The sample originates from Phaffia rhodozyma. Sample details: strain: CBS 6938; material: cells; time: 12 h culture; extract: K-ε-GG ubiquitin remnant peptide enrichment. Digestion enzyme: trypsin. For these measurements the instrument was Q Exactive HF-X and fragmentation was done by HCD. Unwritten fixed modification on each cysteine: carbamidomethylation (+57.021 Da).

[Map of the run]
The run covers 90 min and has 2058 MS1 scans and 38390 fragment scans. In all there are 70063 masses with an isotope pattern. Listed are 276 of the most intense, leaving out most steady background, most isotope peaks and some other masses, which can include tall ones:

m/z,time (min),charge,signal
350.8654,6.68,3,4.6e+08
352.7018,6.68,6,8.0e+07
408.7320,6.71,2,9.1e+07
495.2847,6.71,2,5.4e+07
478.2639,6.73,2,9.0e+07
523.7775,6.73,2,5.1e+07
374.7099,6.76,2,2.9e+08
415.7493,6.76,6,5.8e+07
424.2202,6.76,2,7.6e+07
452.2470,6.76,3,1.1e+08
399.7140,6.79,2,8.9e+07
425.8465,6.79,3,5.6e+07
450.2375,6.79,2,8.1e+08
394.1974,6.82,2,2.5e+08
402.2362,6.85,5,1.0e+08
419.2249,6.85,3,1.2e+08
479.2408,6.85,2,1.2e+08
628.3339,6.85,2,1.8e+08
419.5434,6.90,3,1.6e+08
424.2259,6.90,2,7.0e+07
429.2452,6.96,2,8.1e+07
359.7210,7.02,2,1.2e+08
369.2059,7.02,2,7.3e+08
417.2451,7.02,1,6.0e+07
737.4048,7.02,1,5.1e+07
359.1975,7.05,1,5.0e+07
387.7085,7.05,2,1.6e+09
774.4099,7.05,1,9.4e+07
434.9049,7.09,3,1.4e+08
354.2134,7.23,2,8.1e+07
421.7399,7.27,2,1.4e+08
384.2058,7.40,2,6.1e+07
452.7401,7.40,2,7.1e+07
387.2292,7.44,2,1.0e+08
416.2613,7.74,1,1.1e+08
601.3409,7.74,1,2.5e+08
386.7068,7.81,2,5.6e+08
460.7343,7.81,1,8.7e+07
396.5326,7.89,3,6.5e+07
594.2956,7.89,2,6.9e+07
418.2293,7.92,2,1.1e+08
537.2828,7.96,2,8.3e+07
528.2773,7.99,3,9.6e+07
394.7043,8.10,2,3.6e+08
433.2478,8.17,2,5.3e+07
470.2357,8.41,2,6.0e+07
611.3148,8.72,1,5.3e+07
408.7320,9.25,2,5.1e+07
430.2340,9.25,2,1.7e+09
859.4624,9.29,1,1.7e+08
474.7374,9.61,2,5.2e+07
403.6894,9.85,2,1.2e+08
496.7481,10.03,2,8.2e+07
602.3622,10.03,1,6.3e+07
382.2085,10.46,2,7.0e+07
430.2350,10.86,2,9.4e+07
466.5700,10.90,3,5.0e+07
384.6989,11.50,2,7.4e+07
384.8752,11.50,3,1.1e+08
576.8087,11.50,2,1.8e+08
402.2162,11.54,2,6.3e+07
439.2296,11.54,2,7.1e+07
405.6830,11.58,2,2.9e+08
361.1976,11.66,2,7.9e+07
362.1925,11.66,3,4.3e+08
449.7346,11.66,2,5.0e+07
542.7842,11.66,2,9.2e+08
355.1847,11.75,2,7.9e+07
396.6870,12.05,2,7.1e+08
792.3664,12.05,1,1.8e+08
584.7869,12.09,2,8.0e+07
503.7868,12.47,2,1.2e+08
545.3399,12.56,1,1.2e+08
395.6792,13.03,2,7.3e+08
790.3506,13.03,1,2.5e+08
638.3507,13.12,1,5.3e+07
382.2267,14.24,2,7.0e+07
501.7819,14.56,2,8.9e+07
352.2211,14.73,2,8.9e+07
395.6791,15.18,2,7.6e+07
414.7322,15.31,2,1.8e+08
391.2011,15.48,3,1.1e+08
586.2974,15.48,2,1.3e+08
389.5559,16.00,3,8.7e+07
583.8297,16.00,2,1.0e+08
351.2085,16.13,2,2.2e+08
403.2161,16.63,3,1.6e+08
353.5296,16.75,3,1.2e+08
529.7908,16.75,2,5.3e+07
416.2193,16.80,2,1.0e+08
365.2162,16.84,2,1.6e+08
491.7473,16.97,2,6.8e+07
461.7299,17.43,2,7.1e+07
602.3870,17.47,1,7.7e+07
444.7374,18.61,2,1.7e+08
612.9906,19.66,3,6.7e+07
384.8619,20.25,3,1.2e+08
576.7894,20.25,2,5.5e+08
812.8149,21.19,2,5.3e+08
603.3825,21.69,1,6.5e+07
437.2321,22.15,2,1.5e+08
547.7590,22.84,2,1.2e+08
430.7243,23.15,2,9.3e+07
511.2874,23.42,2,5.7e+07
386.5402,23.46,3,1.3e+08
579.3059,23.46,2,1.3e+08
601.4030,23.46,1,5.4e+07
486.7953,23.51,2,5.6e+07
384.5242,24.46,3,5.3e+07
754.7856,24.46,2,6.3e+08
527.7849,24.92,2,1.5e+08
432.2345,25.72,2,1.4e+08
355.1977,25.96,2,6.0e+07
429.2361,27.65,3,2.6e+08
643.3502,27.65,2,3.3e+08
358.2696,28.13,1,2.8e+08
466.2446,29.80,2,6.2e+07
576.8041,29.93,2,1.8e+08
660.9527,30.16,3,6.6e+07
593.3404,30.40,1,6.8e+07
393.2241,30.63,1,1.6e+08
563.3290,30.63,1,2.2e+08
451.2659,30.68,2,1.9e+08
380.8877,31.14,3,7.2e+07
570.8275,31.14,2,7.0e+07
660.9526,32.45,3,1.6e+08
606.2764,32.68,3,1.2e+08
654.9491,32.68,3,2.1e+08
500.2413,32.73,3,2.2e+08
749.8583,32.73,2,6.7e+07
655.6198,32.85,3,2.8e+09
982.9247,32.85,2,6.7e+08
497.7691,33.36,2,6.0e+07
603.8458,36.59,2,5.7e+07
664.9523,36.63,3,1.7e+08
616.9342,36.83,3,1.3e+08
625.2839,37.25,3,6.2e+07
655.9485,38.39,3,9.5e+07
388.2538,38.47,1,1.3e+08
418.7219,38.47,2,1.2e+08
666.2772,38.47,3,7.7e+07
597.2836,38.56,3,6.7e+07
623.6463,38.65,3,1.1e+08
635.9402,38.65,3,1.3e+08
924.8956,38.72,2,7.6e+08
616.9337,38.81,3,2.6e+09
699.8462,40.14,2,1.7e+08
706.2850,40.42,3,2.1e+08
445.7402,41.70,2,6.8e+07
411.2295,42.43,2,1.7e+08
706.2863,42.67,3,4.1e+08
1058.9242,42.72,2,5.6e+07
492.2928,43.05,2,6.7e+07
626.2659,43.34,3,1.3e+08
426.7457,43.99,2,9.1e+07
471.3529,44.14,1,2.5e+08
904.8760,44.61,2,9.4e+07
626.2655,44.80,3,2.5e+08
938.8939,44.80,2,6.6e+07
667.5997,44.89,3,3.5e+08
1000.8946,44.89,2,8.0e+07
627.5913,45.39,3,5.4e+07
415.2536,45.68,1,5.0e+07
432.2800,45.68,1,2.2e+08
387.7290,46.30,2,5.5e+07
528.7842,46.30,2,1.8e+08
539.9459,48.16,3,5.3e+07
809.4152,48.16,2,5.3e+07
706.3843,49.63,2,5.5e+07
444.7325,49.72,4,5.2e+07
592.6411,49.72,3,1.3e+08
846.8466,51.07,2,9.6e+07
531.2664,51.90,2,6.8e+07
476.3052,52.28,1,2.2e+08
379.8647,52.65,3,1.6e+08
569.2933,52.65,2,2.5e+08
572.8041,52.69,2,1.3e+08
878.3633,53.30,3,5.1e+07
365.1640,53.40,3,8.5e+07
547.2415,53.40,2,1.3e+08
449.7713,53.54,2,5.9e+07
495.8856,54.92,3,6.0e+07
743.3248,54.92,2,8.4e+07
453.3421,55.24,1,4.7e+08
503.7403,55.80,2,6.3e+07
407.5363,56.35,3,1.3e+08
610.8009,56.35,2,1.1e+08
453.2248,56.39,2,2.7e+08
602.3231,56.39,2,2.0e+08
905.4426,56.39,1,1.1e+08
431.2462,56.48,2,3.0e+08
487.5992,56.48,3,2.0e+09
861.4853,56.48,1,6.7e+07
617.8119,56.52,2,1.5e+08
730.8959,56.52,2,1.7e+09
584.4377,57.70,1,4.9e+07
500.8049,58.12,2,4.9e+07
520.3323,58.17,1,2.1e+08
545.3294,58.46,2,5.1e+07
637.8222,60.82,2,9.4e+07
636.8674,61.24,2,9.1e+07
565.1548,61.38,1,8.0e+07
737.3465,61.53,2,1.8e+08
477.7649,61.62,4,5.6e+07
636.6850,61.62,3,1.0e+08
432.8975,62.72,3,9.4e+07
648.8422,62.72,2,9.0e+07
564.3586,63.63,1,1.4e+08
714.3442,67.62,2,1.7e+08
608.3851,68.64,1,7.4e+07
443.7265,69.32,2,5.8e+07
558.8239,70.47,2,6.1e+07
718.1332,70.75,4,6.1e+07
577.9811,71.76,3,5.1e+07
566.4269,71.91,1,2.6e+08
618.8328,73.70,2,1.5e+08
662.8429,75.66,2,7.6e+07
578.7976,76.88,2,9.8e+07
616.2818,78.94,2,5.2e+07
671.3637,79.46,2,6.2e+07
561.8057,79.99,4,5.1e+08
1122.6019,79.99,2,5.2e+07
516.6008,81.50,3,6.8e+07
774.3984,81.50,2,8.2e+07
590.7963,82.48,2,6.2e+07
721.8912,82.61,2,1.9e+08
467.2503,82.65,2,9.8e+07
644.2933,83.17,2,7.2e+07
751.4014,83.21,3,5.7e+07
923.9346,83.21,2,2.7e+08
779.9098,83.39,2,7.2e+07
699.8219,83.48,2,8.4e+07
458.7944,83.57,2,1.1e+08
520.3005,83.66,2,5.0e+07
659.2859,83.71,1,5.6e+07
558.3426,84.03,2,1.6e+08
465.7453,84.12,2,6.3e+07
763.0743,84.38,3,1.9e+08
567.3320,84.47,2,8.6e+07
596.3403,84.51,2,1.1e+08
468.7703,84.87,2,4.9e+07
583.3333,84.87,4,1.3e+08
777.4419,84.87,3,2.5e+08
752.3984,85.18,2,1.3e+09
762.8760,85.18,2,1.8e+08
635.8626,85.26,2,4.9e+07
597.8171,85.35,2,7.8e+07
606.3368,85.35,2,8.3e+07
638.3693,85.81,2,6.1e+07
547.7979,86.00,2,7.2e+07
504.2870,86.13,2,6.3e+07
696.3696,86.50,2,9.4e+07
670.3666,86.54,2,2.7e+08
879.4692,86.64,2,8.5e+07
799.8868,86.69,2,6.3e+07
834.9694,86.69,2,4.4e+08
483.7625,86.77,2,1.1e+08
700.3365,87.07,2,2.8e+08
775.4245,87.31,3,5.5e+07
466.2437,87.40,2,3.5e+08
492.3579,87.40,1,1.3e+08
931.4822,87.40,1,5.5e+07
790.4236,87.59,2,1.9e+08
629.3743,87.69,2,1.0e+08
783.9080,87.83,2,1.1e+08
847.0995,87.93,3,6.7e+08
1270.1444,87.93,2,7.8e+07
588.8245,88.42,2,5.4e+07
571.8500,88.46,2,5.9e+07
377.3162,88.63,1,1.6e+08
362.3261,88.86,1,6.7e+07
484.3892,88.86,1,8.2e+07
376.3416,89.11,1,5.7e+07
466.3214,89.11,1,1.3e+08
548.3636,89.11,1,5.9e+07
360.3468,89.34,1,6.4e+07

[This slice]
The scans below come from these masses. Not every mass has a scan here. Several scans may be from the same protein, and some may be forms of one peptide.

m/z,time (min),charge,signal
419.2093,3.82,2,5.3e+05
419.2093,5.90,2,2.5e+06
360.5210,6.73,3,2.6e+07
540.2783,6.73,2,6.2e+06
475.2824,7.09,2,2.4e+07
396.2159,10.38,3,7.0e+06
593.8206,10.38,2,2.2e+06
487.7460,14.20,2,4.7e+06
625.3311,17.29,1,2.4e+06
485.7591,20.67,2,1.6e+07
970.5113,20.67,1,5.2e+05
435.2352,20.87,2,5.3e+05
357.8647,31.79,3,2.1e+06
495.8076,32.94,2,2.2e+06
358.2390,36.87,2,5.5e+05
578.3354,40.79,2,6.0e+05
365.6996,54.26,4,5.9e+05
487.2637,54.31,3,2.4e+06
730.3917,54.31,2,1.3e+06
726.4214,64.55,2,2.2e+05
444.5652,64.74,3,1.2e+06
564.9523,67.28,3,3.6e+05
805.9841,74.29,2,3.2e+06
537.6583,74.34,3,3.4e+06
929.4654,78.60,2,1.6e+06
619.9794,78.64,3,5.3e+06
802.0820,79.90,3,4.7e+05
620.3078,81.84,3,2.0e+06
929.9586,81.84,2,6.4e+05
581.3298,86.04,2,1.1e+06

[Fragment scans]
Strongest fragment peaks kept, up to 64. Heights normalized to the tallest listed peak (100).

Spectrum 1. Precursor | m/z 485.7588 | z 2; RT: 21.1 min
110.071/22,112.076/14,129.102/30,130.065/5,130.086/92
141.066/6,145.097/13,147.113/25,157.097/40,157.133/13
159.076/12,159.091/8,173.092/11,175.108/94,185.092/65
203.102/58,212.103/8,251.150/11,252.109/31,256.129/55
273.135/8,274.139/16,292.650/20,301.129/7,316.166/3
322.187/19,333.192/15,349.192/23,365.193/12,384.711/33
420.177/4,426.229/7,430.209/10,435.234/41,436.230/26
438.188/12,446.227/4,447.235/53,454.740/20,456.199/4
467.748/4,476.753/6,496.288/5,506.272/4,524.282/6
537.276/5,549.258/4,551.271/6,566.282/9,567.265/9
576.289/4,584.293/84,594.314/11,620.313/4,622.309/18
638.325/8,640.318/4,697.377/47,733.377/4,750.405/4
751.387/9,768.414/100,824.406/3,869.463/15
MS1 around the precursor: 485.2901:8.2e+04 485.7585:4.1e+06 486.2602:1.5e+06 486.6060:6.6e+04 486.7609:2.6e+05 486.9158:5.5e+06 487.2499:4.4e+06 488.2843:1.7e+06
Peak annotations:
110.071 → imm(H)
129.102 → y1-H2O
130.086 → y1-NH3
145.097 → int. TA-CO
147.113 → y1
159.091 → imm(W)
173.092 → int. TA
175.108 → a2
185.092 → b2-H2O
203.102 → b2
251.150 → int. LH
252.109 → int. HN
256.129 → b3-H2O
273.135 → int. NW-CO
274.139 → b3
292.650 → y4^2
301.129 → int. NW
316.166 → y2-NH3
322.187 → int. ALH
333.192 → y2
349.192 → y5^2
365.193 → int. LHN
384.711 → y6^2
426.229 → y7-H2O^2
430.209 → y3-NH3
435.234 → y7^2
436.230 → int. ALHN
438.188 → int. HNW
447.235 → y3
476.753 → p-H2O^2
496.288 → a5
506.272 → b5-H2O
524.282 → b5
551.271 → int. LHNW
566.282 → y4-H2O
567.265 → y4-NH3
584.293 → y4
620.313 → b6-H2O
638.325 → b6
697.377 → y5
751.387 → y6-NH3
768.414 → y6
824.406 → b7
869.463 → y7
Rank 1: TTALHNWK [0.99]
Source protein: Ubc-like protein (A0A0F7SX58, Phaffia rhodozyma)

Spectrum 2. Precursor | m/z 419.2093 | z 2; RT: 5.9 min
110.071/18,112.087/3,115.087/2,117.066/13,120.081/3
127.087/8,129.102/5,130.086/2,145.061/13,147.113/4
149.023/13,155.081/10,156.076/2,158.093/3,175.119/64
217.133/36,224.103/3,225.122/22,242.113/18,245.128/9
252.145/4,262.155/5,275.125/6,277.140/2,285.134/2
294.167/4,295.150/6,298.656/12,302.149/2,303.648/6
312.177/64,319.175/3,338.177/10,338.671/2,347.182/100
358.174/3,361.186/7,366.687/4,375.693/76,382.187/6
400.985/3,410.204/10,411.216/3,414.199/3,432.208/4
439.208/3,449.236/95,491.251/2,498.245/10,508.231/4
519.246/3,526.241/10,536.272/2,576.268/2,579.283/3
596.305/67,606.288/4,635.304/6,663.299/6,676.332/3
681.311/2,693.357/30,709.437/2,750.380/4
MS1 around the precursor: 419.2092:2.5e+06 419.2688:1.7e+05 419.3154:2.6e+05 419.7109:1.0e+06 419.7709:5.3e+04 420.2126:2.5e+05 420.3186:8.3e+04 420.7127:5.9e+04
Peak annotations:
110.071 → imm(H)
112.087 → imm(R-NH3)
117.066 → a2
120.081 → imm(F)
127.087 → int. GP-CO
145.061 → b2
155.081 → int. GP
158.093 → y1-NH3
175.119 → y1
217.133 → int. PF-CO
224.103 → b3-H2O
242.113 → b3
245.128 → int. PF
275.125 → int. HH
285.134 → int. FH
294.167 → y2-H2O
295.150 → y2-NH3
298.656 → y4^2
302.149 → int. GPF
312.177 → y2
338.671 → y5-NH3^2
347.182 → y5^2
375.693 → y6^2
382.187 → int. PFH
410.204 → p-H2O^2
432.208 → y3-NH3
439.208 → int. GPFH
449.236 → y3
498.245 → a5
508.231 → b5-H2O
519.246 → int. PFHH
526.241 → b5
579.283 → y4-NH3
596.305 → y4
635.304 → a6
663.299 → b6
676.332 → y5-NH3
693.357 → y5
750.380 → y6
Rank 1: SGPFHHR [0.99]
Source protein: Ribosomal protein L13A (rpL13A, Q9C1U7, Phaffia rhodozyma)

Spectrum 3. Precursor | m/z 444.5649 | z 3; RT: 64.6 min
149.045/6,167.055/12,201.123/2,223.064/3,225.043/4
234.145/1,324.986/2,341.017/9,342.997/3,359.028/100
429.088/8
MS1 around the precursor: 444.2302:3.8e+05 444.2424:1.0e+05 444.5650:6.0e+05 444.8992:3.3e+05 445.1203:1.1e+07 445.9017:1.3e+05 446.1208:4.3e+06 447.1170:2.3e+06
Peak annotations:
201.123 → a2
Rank 1: DIVDTLEEK[+114.0429]R [0.60]
Source protein: Ribosomal protein L13A (rpL13A, Q9C1U7, Phaffia rhodozyma), if the peptide is right

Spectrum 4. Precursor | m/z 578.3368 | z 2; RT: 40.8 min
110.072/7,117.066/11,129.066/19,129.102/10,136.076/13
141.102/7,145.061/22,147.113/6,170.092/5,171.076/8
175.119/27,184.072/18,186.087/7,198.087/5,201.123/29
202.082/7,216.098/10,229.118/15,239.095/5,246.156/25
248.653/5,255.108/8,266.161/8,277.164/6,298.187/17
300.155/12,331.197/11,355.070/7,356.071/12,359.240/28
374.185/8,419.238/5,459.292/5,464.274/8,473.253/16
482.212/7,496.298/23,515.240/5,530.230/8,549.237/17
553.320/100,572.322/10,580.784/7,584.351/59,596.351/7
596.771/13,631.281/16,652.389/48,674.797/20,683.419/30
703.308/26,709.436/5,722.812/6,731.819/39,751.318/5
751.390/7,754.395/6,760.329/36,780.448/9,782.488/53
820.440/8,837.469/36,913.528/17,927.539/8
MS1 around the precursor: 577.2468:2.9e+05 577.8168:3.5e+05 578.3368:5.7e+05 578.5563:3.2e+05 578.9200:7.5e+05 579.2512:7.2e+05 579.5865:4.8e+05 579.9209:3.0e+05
Peak annotations:
175.119 → y1
359.240 → y3
374.185 → b2
473.253 → b3
572.322 → b4
584.351 → y5
683.419 → y6
782.488 → y7
913.528 → y8
Rank 1: K[+114.0429]MVVPQALR [0.99]
Source protein: Ribosomal protein L13A (rpL13A, Q9C1U7, Phaffia rhodozyma)

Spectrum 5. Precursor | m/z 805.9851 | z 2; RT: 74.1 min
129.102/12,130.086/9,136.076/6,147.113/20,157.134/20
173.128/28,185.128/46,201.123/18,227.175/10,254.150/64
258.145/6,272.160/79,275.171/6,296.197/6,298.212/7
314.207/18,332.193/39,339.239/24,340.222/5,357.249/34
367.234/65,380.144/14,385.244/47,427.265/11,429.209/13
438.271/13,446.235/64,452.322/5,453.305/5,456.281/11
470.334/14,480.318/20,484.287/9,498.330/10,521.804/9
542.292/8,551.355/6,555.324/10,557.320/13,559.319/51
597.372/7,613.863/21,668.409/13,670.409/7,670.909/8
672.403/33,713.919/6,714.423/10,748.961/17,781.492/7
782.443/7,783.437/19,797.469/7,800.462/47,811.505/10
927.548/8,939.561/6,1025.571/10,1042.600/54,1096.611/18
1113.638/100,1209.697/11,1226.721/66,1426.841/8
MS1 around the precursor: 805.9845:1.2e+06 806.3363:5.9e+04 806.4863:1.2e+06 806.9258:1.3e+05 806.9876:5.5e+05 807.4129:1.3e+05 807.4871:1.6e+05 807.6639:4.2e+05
Peak annotations:
129.102 → y1-H2O
130.086 → y1-NH3
147.113 → y1
157.134 → a2
173.128 → int. SI-CO
185.128 → b2
201.123 → int. SI
227.175 → int. IL
254.150 → b3-H2O
258.145 → y2-NH3
272.160 → b3
275.171 → y2
296.197 → int. SIL-H2O
298.212 → int. ILA
314.207 → int. SIL
332.193 → y3
357.249 → a4
367.234 → b4-H2O
385.244 → b4
427.265 → int. LAK[+114.0429]
429.209 → y4-NH3
446.235 → y4
470.334 → a5
480.318 → b5-H2O
484.287 → int. K[+114.0429]QI
498.330 → b5
521.804 → y8^2
542.292 → y5-NH3
551.355 → b6-H2O
555.324 → int. LAK[+114.0429]Q
557.320 → y9^2
559.319 → y5
597.372 → int. K[+114.0429]QIL
613.863 → y10^2
670.409 → y11^2
670.909 → y11^2 M+1
672.403 → y6
713.919 → y12^2
714.423 → y12^2 M+1
783.437 → y7-NH3
797.469 → p-NH3^2
800.462 → y7
811.505 → b7
939.561 → b8
1025.571 → y8-NH3
1042.600 → y8
1096.611 → y9-NH3
1113.638 → y9
1209.697 → y10-NH3
1226.721 → y10
1426.841 → y12
Rank 1: LASILAK[+114.0429]QILNGQK [0.99]
Source protein: Ribosomal protein L13A (rpL13A, Q9C1U7, Phaffia rhodozyma)

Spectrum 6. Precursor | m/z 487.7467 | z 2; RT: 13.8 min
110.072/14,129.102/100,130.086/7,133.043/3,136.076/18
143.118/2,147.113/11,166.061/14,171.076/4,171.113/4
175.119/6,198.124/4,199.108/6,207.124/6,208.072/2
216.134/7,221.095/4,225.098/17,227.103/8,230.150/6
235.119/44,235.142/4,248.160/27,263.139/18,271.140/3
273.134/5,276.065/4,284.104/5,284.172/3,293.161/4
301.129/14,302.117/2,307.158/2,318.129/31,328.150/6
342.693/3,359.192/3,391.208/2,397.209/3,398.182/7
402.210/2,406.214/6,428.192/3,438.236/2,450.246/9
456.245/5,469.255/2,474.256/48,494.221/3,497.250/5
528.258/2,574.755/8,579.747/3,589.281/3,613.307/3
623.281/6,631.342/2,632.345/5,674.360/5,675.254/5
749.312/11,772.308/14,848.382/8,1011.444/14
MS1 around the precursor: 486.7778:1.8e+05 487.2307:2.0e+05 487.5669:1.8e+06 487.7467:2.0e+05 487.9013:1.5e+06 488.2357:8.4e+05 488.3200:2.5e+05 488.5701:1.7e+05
Peak annotations:
110.072 → imm(H)
129.102 → y1-H2O
130.086 → y1-NH3
136.076 → imm(Y)
147.113 → y1
273.134 → a2
284.172 → y2
301.129 → b2
406.214 → y6^2
674.360 → y5
Rank 1: YHNYLHK [0.90]
Source protein: Ribosomal protein L13A (rpL13A, Q9C1U7, Phaffia rhodozyma)
Looks chimeric with: SKPHYVCDPETK/3 at m/z 487.57, with b2 216.134, y2 248.160, b4 450.246, y4 474.256, y5 589.281, b5 613.307, y6 749.312, y7 848.382, y8 1011.444

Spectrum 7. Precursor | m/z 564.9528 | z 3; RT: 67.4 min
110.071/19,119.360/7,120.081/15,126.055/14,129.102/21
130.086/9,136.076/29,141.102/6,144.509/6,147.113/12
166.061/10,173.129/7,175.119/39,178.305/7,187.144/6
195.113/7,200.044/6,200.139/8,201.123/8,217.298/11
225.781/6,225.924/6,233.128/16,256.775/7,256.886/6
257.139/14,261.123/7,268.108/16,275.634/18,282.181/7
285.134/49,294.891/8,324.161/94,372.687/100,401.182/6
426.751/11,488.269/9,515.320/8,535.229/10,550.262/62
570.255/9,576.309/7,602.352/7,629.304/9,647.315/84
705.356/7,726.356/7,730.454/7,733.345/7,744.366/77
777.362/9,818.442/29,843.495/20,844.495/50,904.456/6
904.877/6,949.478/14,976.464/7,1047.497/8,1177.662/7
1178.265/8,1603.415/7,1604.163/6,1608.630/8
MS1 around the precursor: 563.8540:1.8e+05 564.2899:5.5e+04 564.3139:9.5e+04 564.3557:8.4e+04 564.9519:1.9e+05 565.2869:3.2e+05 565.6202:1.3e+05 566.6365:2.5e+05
Peak annotations:
136.076 → imm(Y)
175.119 → y1
195.113 → int. PP
233.128 → int. PY-CO
261.123 → int. PY
275.634 → y4^2
324.161 → y5^2
372.687 → y6^2
550.262 → y4
570.255 → int. PPPYD
629.304 → y5-H2O
647.315 → y5
726.356 → y6-H2O
744.366 → y6
818.442 → b6
949.478 → b7
Rank 1: LK[+114.0429]LYEGMPPPYDR [0.90]
Source protein: Ribosomal protein L13A (rpL13A, Q9C1U7, Phaffia rhodozyma)

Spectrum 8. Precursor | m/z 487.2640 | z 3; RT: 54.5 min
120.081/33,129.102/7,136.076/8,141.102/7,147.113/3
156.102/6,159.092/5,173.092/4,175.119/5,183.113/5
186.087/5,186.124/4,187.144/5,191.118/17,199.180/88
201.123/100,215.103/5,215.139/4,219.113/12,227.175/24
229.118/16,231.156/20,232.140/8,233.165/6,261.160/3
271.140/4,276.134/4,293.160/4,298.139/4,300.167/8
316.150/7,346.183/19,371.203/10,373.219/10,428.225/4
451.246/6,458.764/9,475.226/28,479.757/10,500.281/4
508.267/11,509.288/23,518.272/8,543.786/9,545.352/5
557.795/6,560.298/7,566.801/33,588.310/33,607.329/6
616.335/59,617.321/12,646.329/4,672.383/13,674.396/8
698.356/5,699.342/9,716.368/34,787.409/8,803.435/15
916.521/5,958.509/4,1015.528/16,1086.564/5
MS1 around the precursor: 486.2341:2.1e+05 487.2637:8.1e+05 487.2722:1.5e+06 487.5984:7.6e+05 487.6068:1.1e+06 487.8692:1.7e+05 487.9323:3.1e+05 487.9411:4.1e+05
Peak annotations:
129.102 → y1-H2O
147.113 → y1
201.123 → a2
229.118 → b2
298.139 → int. VDT-H2O
316.150 → int. VDT
458.764 → y6^2
500.281 → y7-H2O^2
509.288 → y7^2
545.352 → y3
557.795 → y8-H2O^2
566.801 → y8^2
607.329 → y9-H2O^2
616.335 → y9^2
674.396 → y4
803.435 → y5
916.521 → y6
Rank 1: DIVDTLEEK[+114.0429]RK [0.98]
Source protein: Ribosomal protein L13A (rpL13A, Q9C1U7, Phaffia rhodozyma)

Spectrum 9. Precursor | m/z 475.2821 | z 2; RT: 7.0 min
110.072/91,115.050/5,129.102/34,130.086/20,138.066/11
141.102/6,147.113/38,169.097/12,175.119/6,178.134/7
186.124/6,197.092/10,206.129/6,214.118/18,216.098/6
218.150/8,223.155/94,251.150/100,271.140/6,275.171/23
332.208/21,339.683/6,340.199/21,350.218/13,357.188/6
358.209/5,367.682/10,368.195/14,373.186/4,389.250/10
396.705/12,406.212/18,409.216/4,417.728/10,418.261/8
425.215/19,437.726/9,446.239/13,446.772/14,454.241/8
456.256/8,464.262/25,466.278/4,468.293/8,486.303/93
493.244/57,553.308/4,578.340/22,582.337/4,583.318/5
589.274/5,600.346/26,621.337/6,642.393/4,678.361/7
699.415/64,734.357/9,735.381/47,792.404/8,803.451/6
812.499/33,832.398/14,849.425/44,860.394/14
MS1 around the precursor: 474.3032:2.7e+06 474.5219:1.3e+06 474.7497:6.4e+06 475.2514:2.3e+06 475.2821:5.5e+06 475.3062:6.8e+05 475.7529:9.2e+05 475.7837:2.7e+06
Peak annotations:
110.072 → imm(H)
129.102 → y1-H2O
130.086 → y1-NH3
147.113 → y1
186.124 → int. VN-CO
214.118 → int. VN
223.155 → a2
251.150 → b2
332.208 → b3-H2O
340.199 → int. PK[+114.0429]
350.218 → b3
389.250 → y2
454.241 → int. NPK[+114.0429]
464.262 → b4
466.278 → p-H2O^2
468.293 → y3-H2O
486.303 → y3
553.308 → int. VNPK[+114.0429]
582.337 → y4-H2O
583.318 → y4-NH3
600.346 → y4
699.415 → y5
803.451 → b6
812.499 → y6
Rank 1: HLVNPK[+114.0429]K [0.99]
Source protein: Ribosomal protein L13A (rpL13A, Q9C1U7, Phaffia rhodozyma)

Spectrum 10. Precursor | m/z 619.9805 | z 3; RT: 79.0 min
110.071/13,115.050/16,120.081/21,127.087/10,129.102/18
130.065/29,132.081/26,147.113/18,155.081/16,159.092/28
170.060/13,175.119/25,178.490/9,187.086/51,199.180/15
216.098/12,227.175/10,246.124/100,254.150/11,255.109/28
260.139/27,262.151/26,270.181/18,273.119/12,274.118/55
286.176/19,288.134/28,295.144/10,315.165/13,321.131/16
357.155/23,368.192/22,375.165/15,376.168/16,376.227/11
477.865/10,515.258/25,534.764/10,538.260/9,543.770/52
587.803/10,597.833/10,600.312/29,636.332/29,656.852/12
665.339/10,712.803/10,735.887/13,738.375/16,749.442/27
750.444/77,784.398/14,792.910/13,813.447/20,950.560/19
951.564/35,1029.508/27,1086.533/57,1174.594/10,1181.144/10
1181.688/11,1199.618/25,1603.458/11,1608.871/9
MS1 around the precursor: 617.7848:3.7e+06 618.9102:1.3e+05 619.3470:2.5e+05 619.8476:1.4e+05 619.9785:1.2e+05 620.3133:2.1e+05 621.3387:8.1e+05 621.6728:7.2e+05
Peak annotations:
110.071 → imm(H)
120.081 → imm(F)
127.087 → int. GP-CO
155.081 → int. GP
159.092 → imm(W)
175.119 → y1
199.180 → int. II-CO
227.175 → int. II
246.124 → a2
255.109 → int. NGT-H2O
262.151 → y2
273.119 → int. NGT
274.118 → b2
515.258 → y9^2
534.764 → y10-H2O^2
538.260 → y4
543.770 → y10^2
600.312 → y11^2
656.852 → y12^2
735.887 → y14^2
738.375 → y6
784.398 → y15-NH3^2
792.910 → y15^2
1029.508 → y9
1086.533 → y10
1199.618 → y11
Rank 1: SWNGTIIGPGHTVFESR [0.99]
Source protein: Ubc-like protein (A0A0F7SX58, Phaffia rhodozyma)

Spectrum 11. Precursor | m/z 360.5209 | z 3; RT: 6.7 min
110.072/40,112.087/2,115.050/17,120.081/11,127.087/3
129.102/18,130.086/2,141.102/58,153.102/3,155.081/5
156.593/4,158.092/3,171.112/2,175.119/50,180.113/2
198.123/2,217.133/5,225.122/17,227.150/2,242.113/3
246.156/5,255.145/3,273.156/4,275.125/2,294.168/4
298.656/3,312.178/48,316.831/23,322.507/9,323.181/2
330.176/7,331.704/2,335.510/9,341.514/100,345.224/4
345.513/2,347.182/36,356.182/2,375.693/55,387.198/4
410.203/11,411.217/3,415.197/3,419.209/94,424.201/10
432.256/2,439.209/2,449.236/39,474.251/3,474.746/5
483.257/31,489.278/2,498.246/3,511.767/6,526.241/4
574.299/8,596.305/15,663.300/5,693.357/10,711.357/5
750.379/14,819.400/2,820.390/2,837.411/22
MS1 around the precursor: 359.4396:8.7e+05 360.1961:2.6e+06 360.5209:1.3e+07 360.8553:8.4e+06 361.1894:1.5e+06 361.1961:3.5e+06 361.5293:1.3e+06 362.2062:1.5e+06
Against scan 2, this peptide measures about 242.14 Da heavier. Shared peaks include scan 2's y2, y3, y4, y4^2, y5, y5^2, y6 and y6^2. Shifted by that mass: scan 2's b2 to 387.198 (b3 here).
Peak annotations:
110.072 → imm(H)
112.087 → imm(R-NH3)
120.081 → imm(F)
127.087 → int. GP-CO
155.081 → int. GP
156.593 → y2^2
158.092 → y1-NH3
175.119 → y1
225.122 → y3^2
242.113 → int. SGP
275.125 → int. HH
294.168 → y2-H2O
298.656 → y4^2
312.178 → y2
330.176 → b2
347.182 → y5^2
375.693 → y6^2
387.198 → b3
410.203 → y7-H2O^2
419.209 → y7^2
439.209 → int. GPFH
449.236 → y3
596.305 → y4
693.357 → y5
750.379 → y6
819.400 → y7-H2O
820.390 → y7-NH3
837.411 → y7
Rank 1: K[+114.0429]SGPFHHR [0.99]
Source protein: Ribosomal protein L13A (rpL13A, Q9C1U7, Phaffia rhodozyma)

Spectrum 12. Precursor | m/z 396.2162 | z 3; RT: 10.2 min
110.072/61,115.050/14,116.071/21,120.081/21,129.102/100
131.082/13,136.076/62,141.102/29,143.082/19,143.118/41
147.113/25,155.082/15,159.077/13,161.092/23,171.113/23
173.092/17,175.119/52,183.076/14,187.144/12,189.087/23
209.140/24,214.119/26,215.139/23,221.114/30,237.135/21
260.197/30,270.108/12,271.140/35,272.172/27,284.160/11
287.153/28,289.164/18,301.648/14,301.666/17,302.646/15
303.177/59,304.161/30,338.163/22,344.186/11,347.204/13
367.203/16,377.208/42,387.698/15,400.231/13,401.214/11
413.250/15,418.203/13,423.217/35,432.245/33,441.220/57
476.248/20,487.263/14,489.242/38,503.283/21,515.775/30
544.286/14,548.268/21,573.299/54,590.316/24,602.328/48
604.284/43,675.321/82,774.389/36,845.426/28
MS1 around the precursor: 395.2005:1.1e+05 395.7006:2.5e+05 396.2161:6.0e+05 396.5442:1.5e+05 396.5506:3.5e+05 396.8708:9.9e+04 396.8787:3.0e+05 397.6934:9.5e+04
Peak annotations:
110.072 → imm(H)
136.076 → imm(Y)
175.119 → y1
221.114 → y3^2
302.646 → y4^2
304.161 → y2
338.163 → y5^2
387.698 → y6^2
413.250 → b3
423.217 → y7^2
441.220 → y3
544.286 → y8^2
604.284 → y4
675.321 → y5
774.389 → y6
845.426 → y7
Rank 1: VK[+114.0429]AVAYHER [0.99]
Source protein: Ribosomal protein L13A (rpL13A, Q9C1U7, Phaffia rhodozyma)

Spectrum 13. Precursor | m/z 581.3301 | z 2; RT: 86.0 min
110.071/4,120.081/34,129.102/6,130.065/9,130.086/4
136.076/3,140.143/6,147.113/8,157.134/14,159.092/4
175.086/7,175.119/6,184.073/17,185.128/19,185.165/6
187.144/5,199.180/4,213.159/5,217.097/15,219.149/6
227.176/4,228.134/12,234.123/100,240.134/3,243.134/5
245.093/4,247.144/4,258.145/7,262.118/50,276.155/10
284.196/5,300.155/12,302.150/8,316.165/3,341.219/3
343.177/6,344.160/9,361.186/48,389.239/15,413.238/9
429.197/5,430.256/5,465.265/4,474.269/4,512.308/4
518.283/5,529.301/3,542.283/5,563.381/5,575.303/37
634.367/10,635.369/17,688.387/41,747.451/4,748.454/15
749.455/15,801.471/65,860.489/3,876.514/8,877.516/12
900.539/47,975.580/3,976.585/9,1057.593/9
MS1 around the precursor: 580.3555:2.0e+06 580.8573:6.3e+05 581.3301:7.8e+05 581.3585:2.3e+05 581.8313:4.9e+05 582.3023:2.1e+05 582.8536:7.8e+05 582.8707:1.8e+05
Peak annotations:
120.081 → imm(F)
129.102 → y1-H2O
130.086 → y1-NH3
147.113 → y1
185.165 → int. VL-CO
199.180 → int. LL-CO
213.159 → int. VL
219.149 → int. FV-CO
227.176 → int. LL
234.123 → a2
243.134 → int. EL
245.093 → b2-NH3
247.144 → int. FV
258.145 → y2-H2O
262.118 → b2
276.155 → y2
284.196 → int. LLG
300.155 → int. LGE
343.177 → b3-H2O
344.160 → b3-NH3
361.186 → b3
389.239 → y3
413.238 → int. LLGE
429.197 → int. GELE
474.269 → b4
518.283 → y4
575.303 → y5
688.387 → y6
801.471 → y7
900.539 → y8
Rank 1: NFVLLGELEK [0.99]
Source protein: Ubc-like protein (A0A0F7SX58, Phaffia rhodozyma)

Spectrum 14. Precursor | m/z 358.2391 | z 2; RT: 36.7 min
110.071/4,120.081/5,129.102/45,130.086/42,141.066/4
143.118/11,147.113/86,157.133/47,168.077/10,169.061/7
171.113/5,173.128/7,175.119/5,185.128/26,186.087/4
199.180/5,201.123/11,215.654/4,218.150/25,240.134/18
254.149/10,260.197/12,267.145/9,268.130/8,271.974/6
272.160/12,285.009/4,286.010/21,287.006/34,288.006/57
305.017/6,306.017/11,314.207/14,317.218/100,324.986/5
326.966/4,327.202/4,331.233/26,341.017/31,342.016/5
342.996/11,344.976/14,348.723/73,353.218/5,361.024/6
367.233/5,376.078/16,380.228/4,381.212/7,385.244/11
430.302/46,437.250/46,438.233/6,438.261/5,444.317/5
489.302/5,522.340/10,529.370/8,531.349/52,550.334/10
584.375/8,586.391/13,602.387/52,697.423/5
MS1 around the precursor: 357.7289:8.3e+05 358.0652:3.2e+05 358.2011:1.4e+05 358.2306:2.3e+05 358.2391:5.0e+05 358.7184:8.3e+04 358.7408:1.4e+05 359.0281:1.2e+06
Relative to scan 5, this peptide measures about 895.49 Da lighter. Recurring here: scan 5's b2, b3, b4 and y1. Moved by the same mass: scan 5's y9 to 218.150 (y2 here), y10 to 331.233 (y3 here), y12 to 531.349 (y5 here).
Peak annotations:
129.102 → y1-H2O
130.086 → y1-NH3
147.113 → y1
157.133 → a2
185.128 → b2
201.123 → y2-NH3
218.150 → y2
254.149 → b3-H2O
272.160 → b3
314.207 → y3-NH3
331.233 → y3
367.233 → b4-H2O
385.244 → b4
444.317 → y4
531.349 → y5
584.375 → y6-H2O
602.387 → y6
Rank 1: LASILAK [0.99]
Source protein: Ribosomal protein L13A (rpL13A, Q9C1U7, Phaffia rhodozyma)

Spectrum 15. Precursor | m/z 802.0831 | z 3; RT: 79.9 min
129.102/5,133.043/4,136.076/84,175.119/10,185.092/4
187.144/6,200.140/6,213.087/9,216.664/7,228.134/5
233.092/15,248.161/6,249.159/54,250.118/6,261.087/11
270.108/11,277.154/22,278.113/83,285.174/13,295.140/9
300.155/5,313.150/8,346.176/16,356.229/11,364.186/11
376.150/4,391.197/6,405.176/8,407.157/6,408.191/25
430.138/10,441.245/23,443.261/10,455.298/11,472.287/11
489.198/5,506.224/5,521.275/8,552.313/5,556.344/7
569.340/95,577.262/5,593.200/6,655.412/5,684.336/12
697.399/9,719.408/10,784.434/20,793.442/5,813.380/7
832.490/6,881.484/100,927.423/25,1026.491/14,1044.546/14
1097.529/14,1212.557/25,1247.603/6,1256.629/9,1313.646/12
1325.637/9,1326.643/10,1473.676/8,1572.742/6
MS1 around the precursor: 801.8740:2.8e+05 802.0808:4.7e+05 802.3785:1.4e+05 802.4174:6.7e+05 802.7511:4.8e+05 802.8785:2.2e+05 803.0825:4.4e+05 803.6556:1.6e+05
Peak annotations:
133.043 → imm(C(cam))
136.076 → imm(Y)
175.119 → y1
185.092 → int. PS
213.087 → int. PD
228.134 → y4-NH3^2
249.159 → a2
270.108 → int. GPD
277.154 → b2
285.174 → y5^2
295.140 → int. PSQ-H2O
313.150 → int. PSQ
346.176 → b3-H2O
356.229 → int. LK[+114.0429]
364.186 → b3
376.150 → int. PDY
430.138 → int. CGPD
441.245 → y8^2
443.261 → int. SLK[+114.0429]
455.298 → int. K[+114.0429]IV
472.287 → y4
552.313 → y5-NH3
556.344 → int. SLK[+114.0429]I
569.340 → y5
697.399 → y6
719.408 → b5
784.434 → y7
832.490 → b6
881.484 → y8
1044.546 → y9
1256.629 → y11
1313.646 → y12
1473.676 → y13
1572.742 → y14
Rank 1: IYSLK[+114.0429]IVCGPDYPSQPPTVR [0.99]
Source protein: Ubc-like protein (A0A0F7SX58, Phaffia rhodozyma)

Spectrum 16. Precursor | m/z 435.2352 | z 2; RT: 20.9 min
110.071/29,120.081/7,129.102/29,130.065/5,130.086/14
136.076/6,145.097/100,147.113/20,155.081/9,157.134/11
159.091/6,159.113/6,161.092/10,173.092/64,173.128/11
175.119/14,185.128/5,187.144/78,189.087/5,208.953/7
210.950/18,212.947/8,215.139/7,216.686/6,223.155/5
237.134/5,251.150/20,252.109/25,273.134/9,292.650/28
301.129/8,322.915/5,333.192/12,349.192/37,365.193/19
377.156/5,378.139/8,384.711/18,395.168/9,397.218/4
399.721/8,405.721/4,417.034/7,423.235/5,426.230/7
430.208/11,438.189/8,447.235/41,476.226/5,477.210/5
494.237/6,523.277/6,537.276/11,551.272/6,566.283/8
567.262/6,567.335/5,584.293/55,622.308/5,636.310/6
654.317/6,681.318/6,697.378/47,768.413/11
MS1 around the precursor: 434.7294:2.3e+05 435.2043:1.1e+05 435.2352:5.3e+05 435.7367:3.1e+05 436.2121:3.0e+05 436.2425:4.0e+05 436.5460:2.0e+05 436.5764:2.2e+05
Compared with scan 1, this peptide measures about 101.05 Da lighter. Shared peaks include that scan's y2, y3, y4, y4^2, y5, y5^2, y6 and y6^2. Moved by the same mass: scan 1's b3 to 173.092 (b2 here), b5 to 423.235 (b4 here), b6 to 537.276 (b5 here).
Peak annotations:
110.071 → imm(H)
129.102 → y1-H2O
130.086 → y1-NH3
145.097 → a2
147.113 → y1
155.081 → b2-H2O
157.134 → int. AL-CO
159.091 → imm(W)
173.092 → b2
185.128 → int. AL
223.155 → int. LH-CO
251.150 → int. LH
252.109 → int. HN
273.134 → int. NW-CO
292.650 → y4^2
301.129 → int. NW
333.192 → y2
349.192 → y5^2
365.193 → int. LHN
384.711 → y6^2
423.235 → b4
426.230 → p-H2O^2
430.208 → y3-NH3
438.189 → int. HNW
447.235 → y3
537.276 → b5
551.272 → int. LHNW
566.283 → y4-H2O
567.262 → y4-NH3
584.293 → y4
697.378 → y5
768.413 → y6
Rank 1: TALHNWK [0.99]
Source protein: Ubc-like protein (A0A0F7SX58, Phaffia rhodozyma)

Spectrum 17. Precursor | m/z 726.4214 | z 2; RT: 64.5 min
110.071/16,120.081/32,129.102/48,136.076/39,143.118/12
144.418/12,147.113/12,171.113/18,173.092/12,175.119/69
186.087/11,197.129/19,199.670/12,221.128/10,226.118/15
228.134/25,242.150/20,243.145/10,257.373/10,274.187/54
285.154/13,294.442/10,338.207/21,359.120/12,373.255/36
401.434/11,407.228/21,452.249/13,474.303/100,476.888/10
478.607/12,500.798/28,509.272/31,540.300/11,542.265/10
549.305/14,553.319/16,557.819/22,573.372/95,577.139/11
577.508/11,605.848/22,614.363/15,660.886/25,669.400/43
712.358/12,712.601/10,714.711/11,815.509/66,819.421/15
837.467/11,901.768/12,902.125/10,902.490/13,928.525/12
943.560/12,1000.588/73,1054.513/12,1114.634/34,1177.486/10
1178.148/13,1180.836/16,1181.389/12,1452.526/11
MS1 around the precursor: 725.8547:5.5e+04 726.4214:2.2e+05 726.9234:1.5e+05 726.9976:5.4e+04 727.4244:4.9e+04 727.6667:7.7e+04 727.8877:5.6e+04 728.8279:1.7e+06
Peak annotations:
175.119 → y1
186.087 → int. GQ
197.129 → a2
228.134 → int. LN
274.187 → y2
285.154 → int. LNG
338.207 → b3
373.255 → y3
452.249 → b4
474.303 → y4
500.798 → y8^2
509.272 → b5
540.300 → b9^2
542.265 → int. NGQK[+114.0429]
549.305 → y9-NH3^2
557.819 → y9^2
573.372 → y5
605.848 → y10-NH3^2
614.363 → y10^2
815.509 → y6
943.560 → y7
1000.588 → y8
1114.634 → y9
Rank 1: [-17.0265]-QILNGQK[+114.0429]VTVVR [0.99]
Source protein: Ribosomal protein L13A (rpL13A, Q9C1U7, Phaffia rhodozyma)

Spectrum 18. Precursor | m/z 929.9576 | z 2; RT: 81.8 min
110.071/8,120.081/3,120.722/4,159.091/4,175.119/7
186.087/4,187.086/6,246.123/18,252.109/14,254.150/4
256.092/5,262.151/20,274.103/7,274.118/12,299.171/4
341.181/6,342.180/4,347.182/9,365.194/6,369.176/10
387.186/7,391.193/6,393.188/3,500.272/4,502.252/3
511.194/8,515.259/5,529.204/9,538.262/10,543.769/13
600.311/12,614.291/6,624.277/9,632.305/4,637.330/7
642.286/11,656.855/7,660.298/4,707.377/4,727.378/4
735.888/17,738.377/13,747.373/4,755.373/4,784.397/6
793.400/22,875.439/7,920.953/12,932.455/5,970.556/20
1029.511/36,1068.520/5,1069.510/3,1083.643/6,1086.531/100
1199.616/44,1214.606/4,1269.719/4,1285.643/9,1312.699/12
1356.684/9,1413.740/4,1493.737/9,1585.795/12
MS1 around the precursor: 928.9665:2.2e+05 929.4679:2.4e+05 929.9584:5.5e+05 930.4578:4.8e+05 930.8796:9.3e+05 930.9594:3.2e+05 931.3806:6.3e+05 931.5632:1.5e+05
Against scan 10, the neutral mass is about 0.98 Da heavier. Shared peaks include scan 10's y9, y9^2, y10, y10^2, y11, y11^2, y12^2 and y14^2. Moved by the same mass, divided by the ion's charge: that scan's y15^2 to 793.400.
Peak annotations:
110.071 → imm(H)
120.081 → imm(F)
159.091 → imm(W)
175.119 → y1
246.123 → a2
256.092 → int. N[+0.9840]GT-H2O
262.151 → y2
274.103 → int. N[+0.9840]GT
274.118 → b2
387.186 → int. N[+0.9840]GTI
391.193 → y3
393.188 → int. PGHT
515.259 → y9^2
529.204 → b5-H2O
538.262 → y4
543.769 → y10^2
600.311 → y11^2
632.305 → a6
637.330 → y5
642.286 → b6-H2O
656.855 → y12^2
660.298 → b6
707.377 → y13^2
727.378 → y14-NH3^2
735.888 → y14^2
738.377 → y6
755.373 → b7-H2O
784.397 → y15-H2O^2
793.400 → y15^2
875.439 → y7
920.953 → p-H2O^2
932.455 → y8
1029.511 → y9
1068.520 → y10-H2O
1069.510 → y10-NH3
1086.531 → y10
1199.616 → y11
1312.699 → y12
1413.740 → y13
1585.795 → y15
Rank 1: SWN[+0.9840]GTIIGPGHTVFESR [0.99]
Source protein: Ubc-like protein (A0A0F7SX58, Phaffia rhodozyma)

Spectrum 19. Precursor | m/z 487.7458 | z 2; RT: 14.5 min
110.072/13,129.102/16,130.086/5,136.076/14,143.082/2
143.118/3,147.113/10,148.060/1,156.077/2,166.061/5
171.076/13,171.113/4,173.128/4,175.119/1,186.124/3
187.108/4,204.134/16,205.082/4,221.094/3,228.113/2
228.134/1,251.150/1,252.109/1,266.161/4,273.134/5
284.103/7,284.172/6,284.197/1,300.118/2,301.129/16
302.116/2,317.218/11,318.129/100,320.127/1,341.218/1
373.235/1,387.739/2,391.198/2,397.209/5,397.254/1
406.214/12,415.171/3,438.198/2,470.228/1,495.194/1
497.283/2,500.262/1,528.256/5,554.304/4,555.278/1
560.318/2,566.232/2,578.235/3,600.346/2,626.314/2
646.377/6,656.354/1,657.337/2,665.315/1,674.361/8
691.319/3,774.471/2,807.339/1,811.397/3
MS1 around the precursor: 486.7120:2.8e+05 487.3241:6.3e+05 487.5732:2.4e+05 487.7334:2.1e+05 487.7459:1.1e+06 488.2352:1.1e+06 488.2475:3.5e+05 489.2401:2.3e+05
Same precursor as scan 6. Shared peaks include that scan's b2, y1, y2, y5 and y6^2.
Peak annotations:
110.072 → imm(H)
129.102 → y1-H2O
130.086 → y1-NH3
136.076 → imm(Y)
147.113 → y1
266.161 → y2-H2O
273.134 → a2
284.172 → y2
301.129 → b2
391.198 → int. NYL
397.254 → y3
406.214 → y6^2
415.171 → b3
528.256 → int. HNYL
560.318 → y4
578.235 → b4
657.337 → y5-NH3
674.361 → y5
691.319 → b5
Rank 1: YHNYLHK [0.99]
Source protein: Ribosomal protein L13A (rpL13A, Q9C1U7, Phaffia rhodozyma)

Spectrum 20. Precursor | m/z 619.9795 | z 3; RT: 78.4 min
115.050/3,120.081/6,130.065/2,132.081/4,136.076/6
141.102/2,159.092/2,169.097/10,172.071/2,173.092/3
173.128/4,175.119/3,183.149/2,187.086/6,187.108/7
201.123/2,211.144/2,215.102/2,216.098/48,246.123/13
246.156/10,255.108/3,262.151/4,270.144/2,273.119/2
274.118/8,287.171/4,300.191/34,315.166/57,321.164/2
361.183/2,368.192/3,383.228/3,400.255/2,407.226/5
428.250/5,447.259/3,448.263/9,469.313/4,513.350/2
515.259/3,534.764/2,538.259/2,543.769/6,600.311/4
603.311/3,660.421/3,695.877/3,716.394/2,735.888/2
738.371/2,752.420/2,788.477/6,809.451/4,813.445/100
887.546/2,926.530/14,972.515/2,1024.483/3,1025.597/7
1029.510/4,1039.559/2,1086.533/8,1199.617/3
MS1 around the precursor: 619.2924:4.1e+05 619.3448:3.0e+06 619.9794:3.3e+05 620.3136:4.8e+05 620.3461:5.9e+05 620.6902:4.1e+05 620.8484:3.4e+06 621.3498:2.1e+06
The same precursor as scan 10. The peaks in common include scan 10's y6, y9, y9^2, y10, y10^2, y11, y11^2 and y14^2.
Peak annotations:
120.081 → imm(F)
159.092 → imm(W)
175.119 → y1
246.123 → a2
262.151 → y2
274.118 → b2
361.183 → y6-NH3^2
515.259 → y9^2
534.764 → y10-H2O^2
538.259 → y4
543.769 → y10^2
600.311 → y11^2
735.888 → y14^2
738.371 → y6
1029.510 → y9
1086.533 → y10
1199.617 → y11
Rank 1: SWNGTIIGPGHTVFESR [0.99]
Source protein: Ubc-like protein (A0A0F7SX58, Phaffia rhodozyma)
Looks chimeric with: TNVIPIIEDAR/2 at m/z 620.85, with b2 216.098, y2 246.156, b3 315.166, b4 428.250, y5 603.311, y6 716.394, y7 813.445, y8 926.530, y9 1025.597

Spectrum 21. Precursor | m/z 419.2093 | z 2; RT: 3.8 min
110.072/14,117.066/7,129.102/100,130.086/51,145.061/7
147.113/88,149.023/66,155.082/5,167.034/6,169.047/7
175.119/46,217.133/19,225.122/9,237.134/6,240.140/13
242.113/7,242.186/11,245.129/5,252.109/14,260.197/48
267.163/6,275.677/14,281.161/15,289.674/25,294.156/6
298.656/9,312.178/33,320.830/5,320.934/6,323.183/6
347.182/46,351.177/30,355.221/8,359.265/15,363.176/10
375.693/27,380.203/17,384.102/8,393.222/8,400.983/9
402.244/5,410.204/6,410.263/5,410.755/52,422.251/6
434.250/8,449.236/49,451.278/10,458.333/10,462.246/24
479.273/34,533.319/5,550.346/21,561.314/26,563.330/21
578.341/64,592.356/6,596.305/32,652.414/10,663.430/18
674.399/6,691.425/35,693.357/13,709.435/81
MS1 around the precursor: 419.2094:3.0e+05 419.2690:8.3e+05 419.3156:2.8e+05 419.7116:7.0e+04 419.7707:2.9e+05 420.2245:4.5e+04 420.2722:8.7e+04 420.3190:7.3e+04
Same precursor as scan 2, but 2 min earlier. Recurring here: scan 2's y1, y2, y3, y4, y4^2, y5, y5^2 and y6^2.
Peak annotations:
110.072 → imm(H)
117.066 → a2
145.061 → b2
175.119 → y1
242.113 → b3
298.656 → y4^2
312.178 → y2
347.182 → y5^2
375.693 → y6^2
410.204 → p-H2O^2
449.236 → y3
596.305 → y4
693.357 → y5
Rank 1: SGPFHHR [0.99]
Source protein: Ribosomal protein L13A (rpL13A, Q9C1U7, Phaffia rhodozyma)
Looks chimeric with: KGGHVVIK/2 at m/z 419.27, with y1 147.113, y2 260.197, y3 359.265, b4 380.203, y4 458.333, b5 479.273, b6 578.341, y6 652.414, b7 691.425, y7 709.435

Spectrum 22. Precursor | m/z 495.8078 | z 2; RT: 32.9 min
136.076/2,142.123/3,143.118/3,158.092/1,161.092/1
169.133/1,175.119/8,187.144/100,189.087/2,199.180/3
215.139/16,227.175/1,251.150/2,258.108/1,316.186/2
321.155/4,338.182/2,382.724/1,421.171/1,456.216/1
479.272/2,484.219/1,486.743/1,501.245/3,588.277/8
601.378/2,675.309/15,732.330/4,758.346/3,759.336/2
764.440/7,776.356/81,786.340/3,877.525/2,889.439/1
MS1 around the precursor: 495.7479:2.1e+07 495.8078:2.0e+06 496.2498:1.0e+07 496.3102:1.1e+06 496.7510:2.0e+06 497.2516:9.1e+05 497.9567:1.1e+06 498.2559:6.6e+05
Peak annotations:
136.076 → imm(Y)
158.092 → y1-NH3
175.119 → y1
199.180 → a2
227.175 → b2
382.724 → y5^2
601.378 → y4
764.440 → y5
877.525 → y6
Rank 1: ILYK[+114.0429]AIR [0.90]
Source protein: Ribosomal protein L13A (rpL13A, Q9C1U7, Phaffia rhodozyma)

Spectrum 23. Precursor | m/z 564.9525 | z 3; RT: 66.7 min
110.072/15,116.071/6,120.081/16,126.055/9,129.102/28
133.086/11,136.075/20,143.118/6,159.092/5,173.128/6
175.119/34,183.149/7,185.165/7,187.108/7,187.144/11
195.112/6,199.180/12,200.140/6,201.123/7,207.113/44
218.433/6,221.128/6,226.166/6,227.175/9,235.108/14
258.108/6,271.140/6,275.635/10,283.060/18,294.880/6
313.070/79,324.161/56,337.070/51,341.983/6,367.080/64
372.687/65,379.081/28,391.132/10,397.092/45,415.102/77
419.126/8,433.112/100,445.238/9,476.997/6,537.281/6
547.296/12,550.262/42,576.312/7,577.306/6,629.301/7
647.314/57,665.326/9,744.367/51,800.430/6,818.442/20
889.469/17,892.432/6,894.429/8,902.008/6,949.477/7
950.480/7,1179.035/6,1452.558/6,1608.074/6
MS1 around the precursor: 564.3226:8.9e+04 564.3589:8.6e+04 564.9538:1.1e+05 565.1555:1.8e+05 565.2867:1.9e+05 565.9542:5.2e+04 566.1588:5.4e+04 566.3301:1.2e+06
Same precursor as scan 7. Shared peaks include scan 7's b7, y1, y4, y4^2, y5, y5^2, y6 and y6^2.
Peak annotations:
136.075 → imm(Y)
175.119 → y1
275.635 → y4^2
324.161 → y5^2
372.687 → y6^2
550.262 → y4
629.301 → y5-H2O
647.314 → y5
744.367 → y6
800.430 → b6-H2O
818.442 → b6
949.477 → b7
950.480 → b7 M+1
Rank 1: LK[+114.0429]LYEGMPPPYDR [0.90]
Source protein: Ribosomal protein L13A (rpL13A, Q9C1U7, Phaffia rhodozyma)

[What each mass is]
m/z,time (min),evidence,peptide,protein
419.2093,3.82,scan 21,SGPFHHR,rpL13A
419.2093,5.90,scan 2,SGPFHHR,rpL13A
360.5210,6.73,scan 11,K[+114.0429]SGPFHHR,rpL13A
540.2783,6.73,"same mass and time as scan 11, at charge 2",K[+114.0429]SGPFHHR,rpL13A
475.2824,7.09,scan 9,HLVNPK[+114.0429]K,rpL13A
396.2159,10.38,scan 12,VK[+114.0429]AVAYHER,rpL13A
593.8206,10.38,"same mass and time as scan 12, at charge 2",VK[+114.0429]AVAYHER,rpL13A
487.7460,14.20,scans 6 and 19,YHNYLHK,rpL13A
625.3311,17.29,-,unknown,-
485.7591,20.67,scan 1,TTALHNWK,Ubc-like protein (A0A0F7SX58)
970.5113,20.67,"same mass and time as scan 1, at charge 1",TTALHNWK,Ubc-like protein (A0A0F7SX58)
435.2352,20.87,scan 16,TALHNWK,Ubc-like protein (A0A0F7SX58)
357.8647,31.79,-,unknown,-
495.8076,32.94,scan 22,ILYK[+114.0429]AIR,rpL13A
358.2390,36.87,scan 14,LASILAK,rpL13A
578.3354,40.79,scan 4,K[+114.0429]MVVPQALR,rpL13A
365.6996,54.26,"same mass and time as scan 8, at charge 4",DIVDTLEEK[+114.0429]RK,rpL13A
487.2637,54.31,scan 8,DIVDTLEEK[+114.0429]RK,rpL13A
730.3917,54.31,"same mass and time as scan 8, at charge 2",DIVDTLEEK[+114.0429]RK,rpL13A
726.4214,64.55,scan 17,[-17.0265]-QILNGQK[+114.0429]VTVVR,rpL13A
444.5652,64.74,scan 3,DIVDTLEEK[+114.0429]R (uncertain),"rpL13A, if the peptide is right"
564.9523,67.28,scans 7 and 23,LK[+114.0429]LYEGMPPPYDR,rpL13A
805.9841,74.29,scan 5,LASILAK[+114.0429]QILNGQK,rpL13A
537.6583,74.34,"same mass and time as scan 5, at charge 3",LASILAK[+114.0429]QILNGQK,rpL13A
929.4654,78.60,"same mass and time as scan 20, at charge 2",SWNGTIIGPGHTVFESR,Ubc-like protein (A0A0F7SX58)
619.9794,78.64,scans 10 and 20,SWNGTIIGPGHTVFESR,Ubc-like protein (A0A0F7SX58)
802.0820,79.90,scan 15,IYSLK[+114.0429]IVCGPDYPSQPPTVR,Ubc-like protein (A0A0F7SX58)
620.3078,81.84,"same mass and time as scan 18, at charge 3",SWN[+0.9840]GTIIGPGHTVFESR,Ubc-like protein (A0A0F7SX58)
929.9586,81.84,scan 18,SWN[+0.9840]GTIIGPGHTVFESR,Ubc-like protein (A0A0F7SX58)
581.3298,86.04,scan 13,NFVLLGELEK,Ubc-like protein (A0A0F7SX58)

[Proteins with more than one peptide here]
- Scans 1, 10, 13, 15, 16, 18 and 20: 5 peptides of Ubc-like protein (A0A0F7SX58, Phaffia rhodozyma). These scans cover residues 8-17, 41-77 and 101-108 of its 142 residues.
- Scans 2, 4, 5, 6, 7, 8, 9, 11, 12, 14, 17, 19, 21, 22 and 23: 12 peptides of Ribosomal protein L13A (rpL13A, Q9C1U7, Phaffia rhodozyma). These scans cover residues 21-39, 56-62, 64-77, 82-88, 105-117, 120-128 and 154-173 of its 199 residues. Scan 3 may belong here too.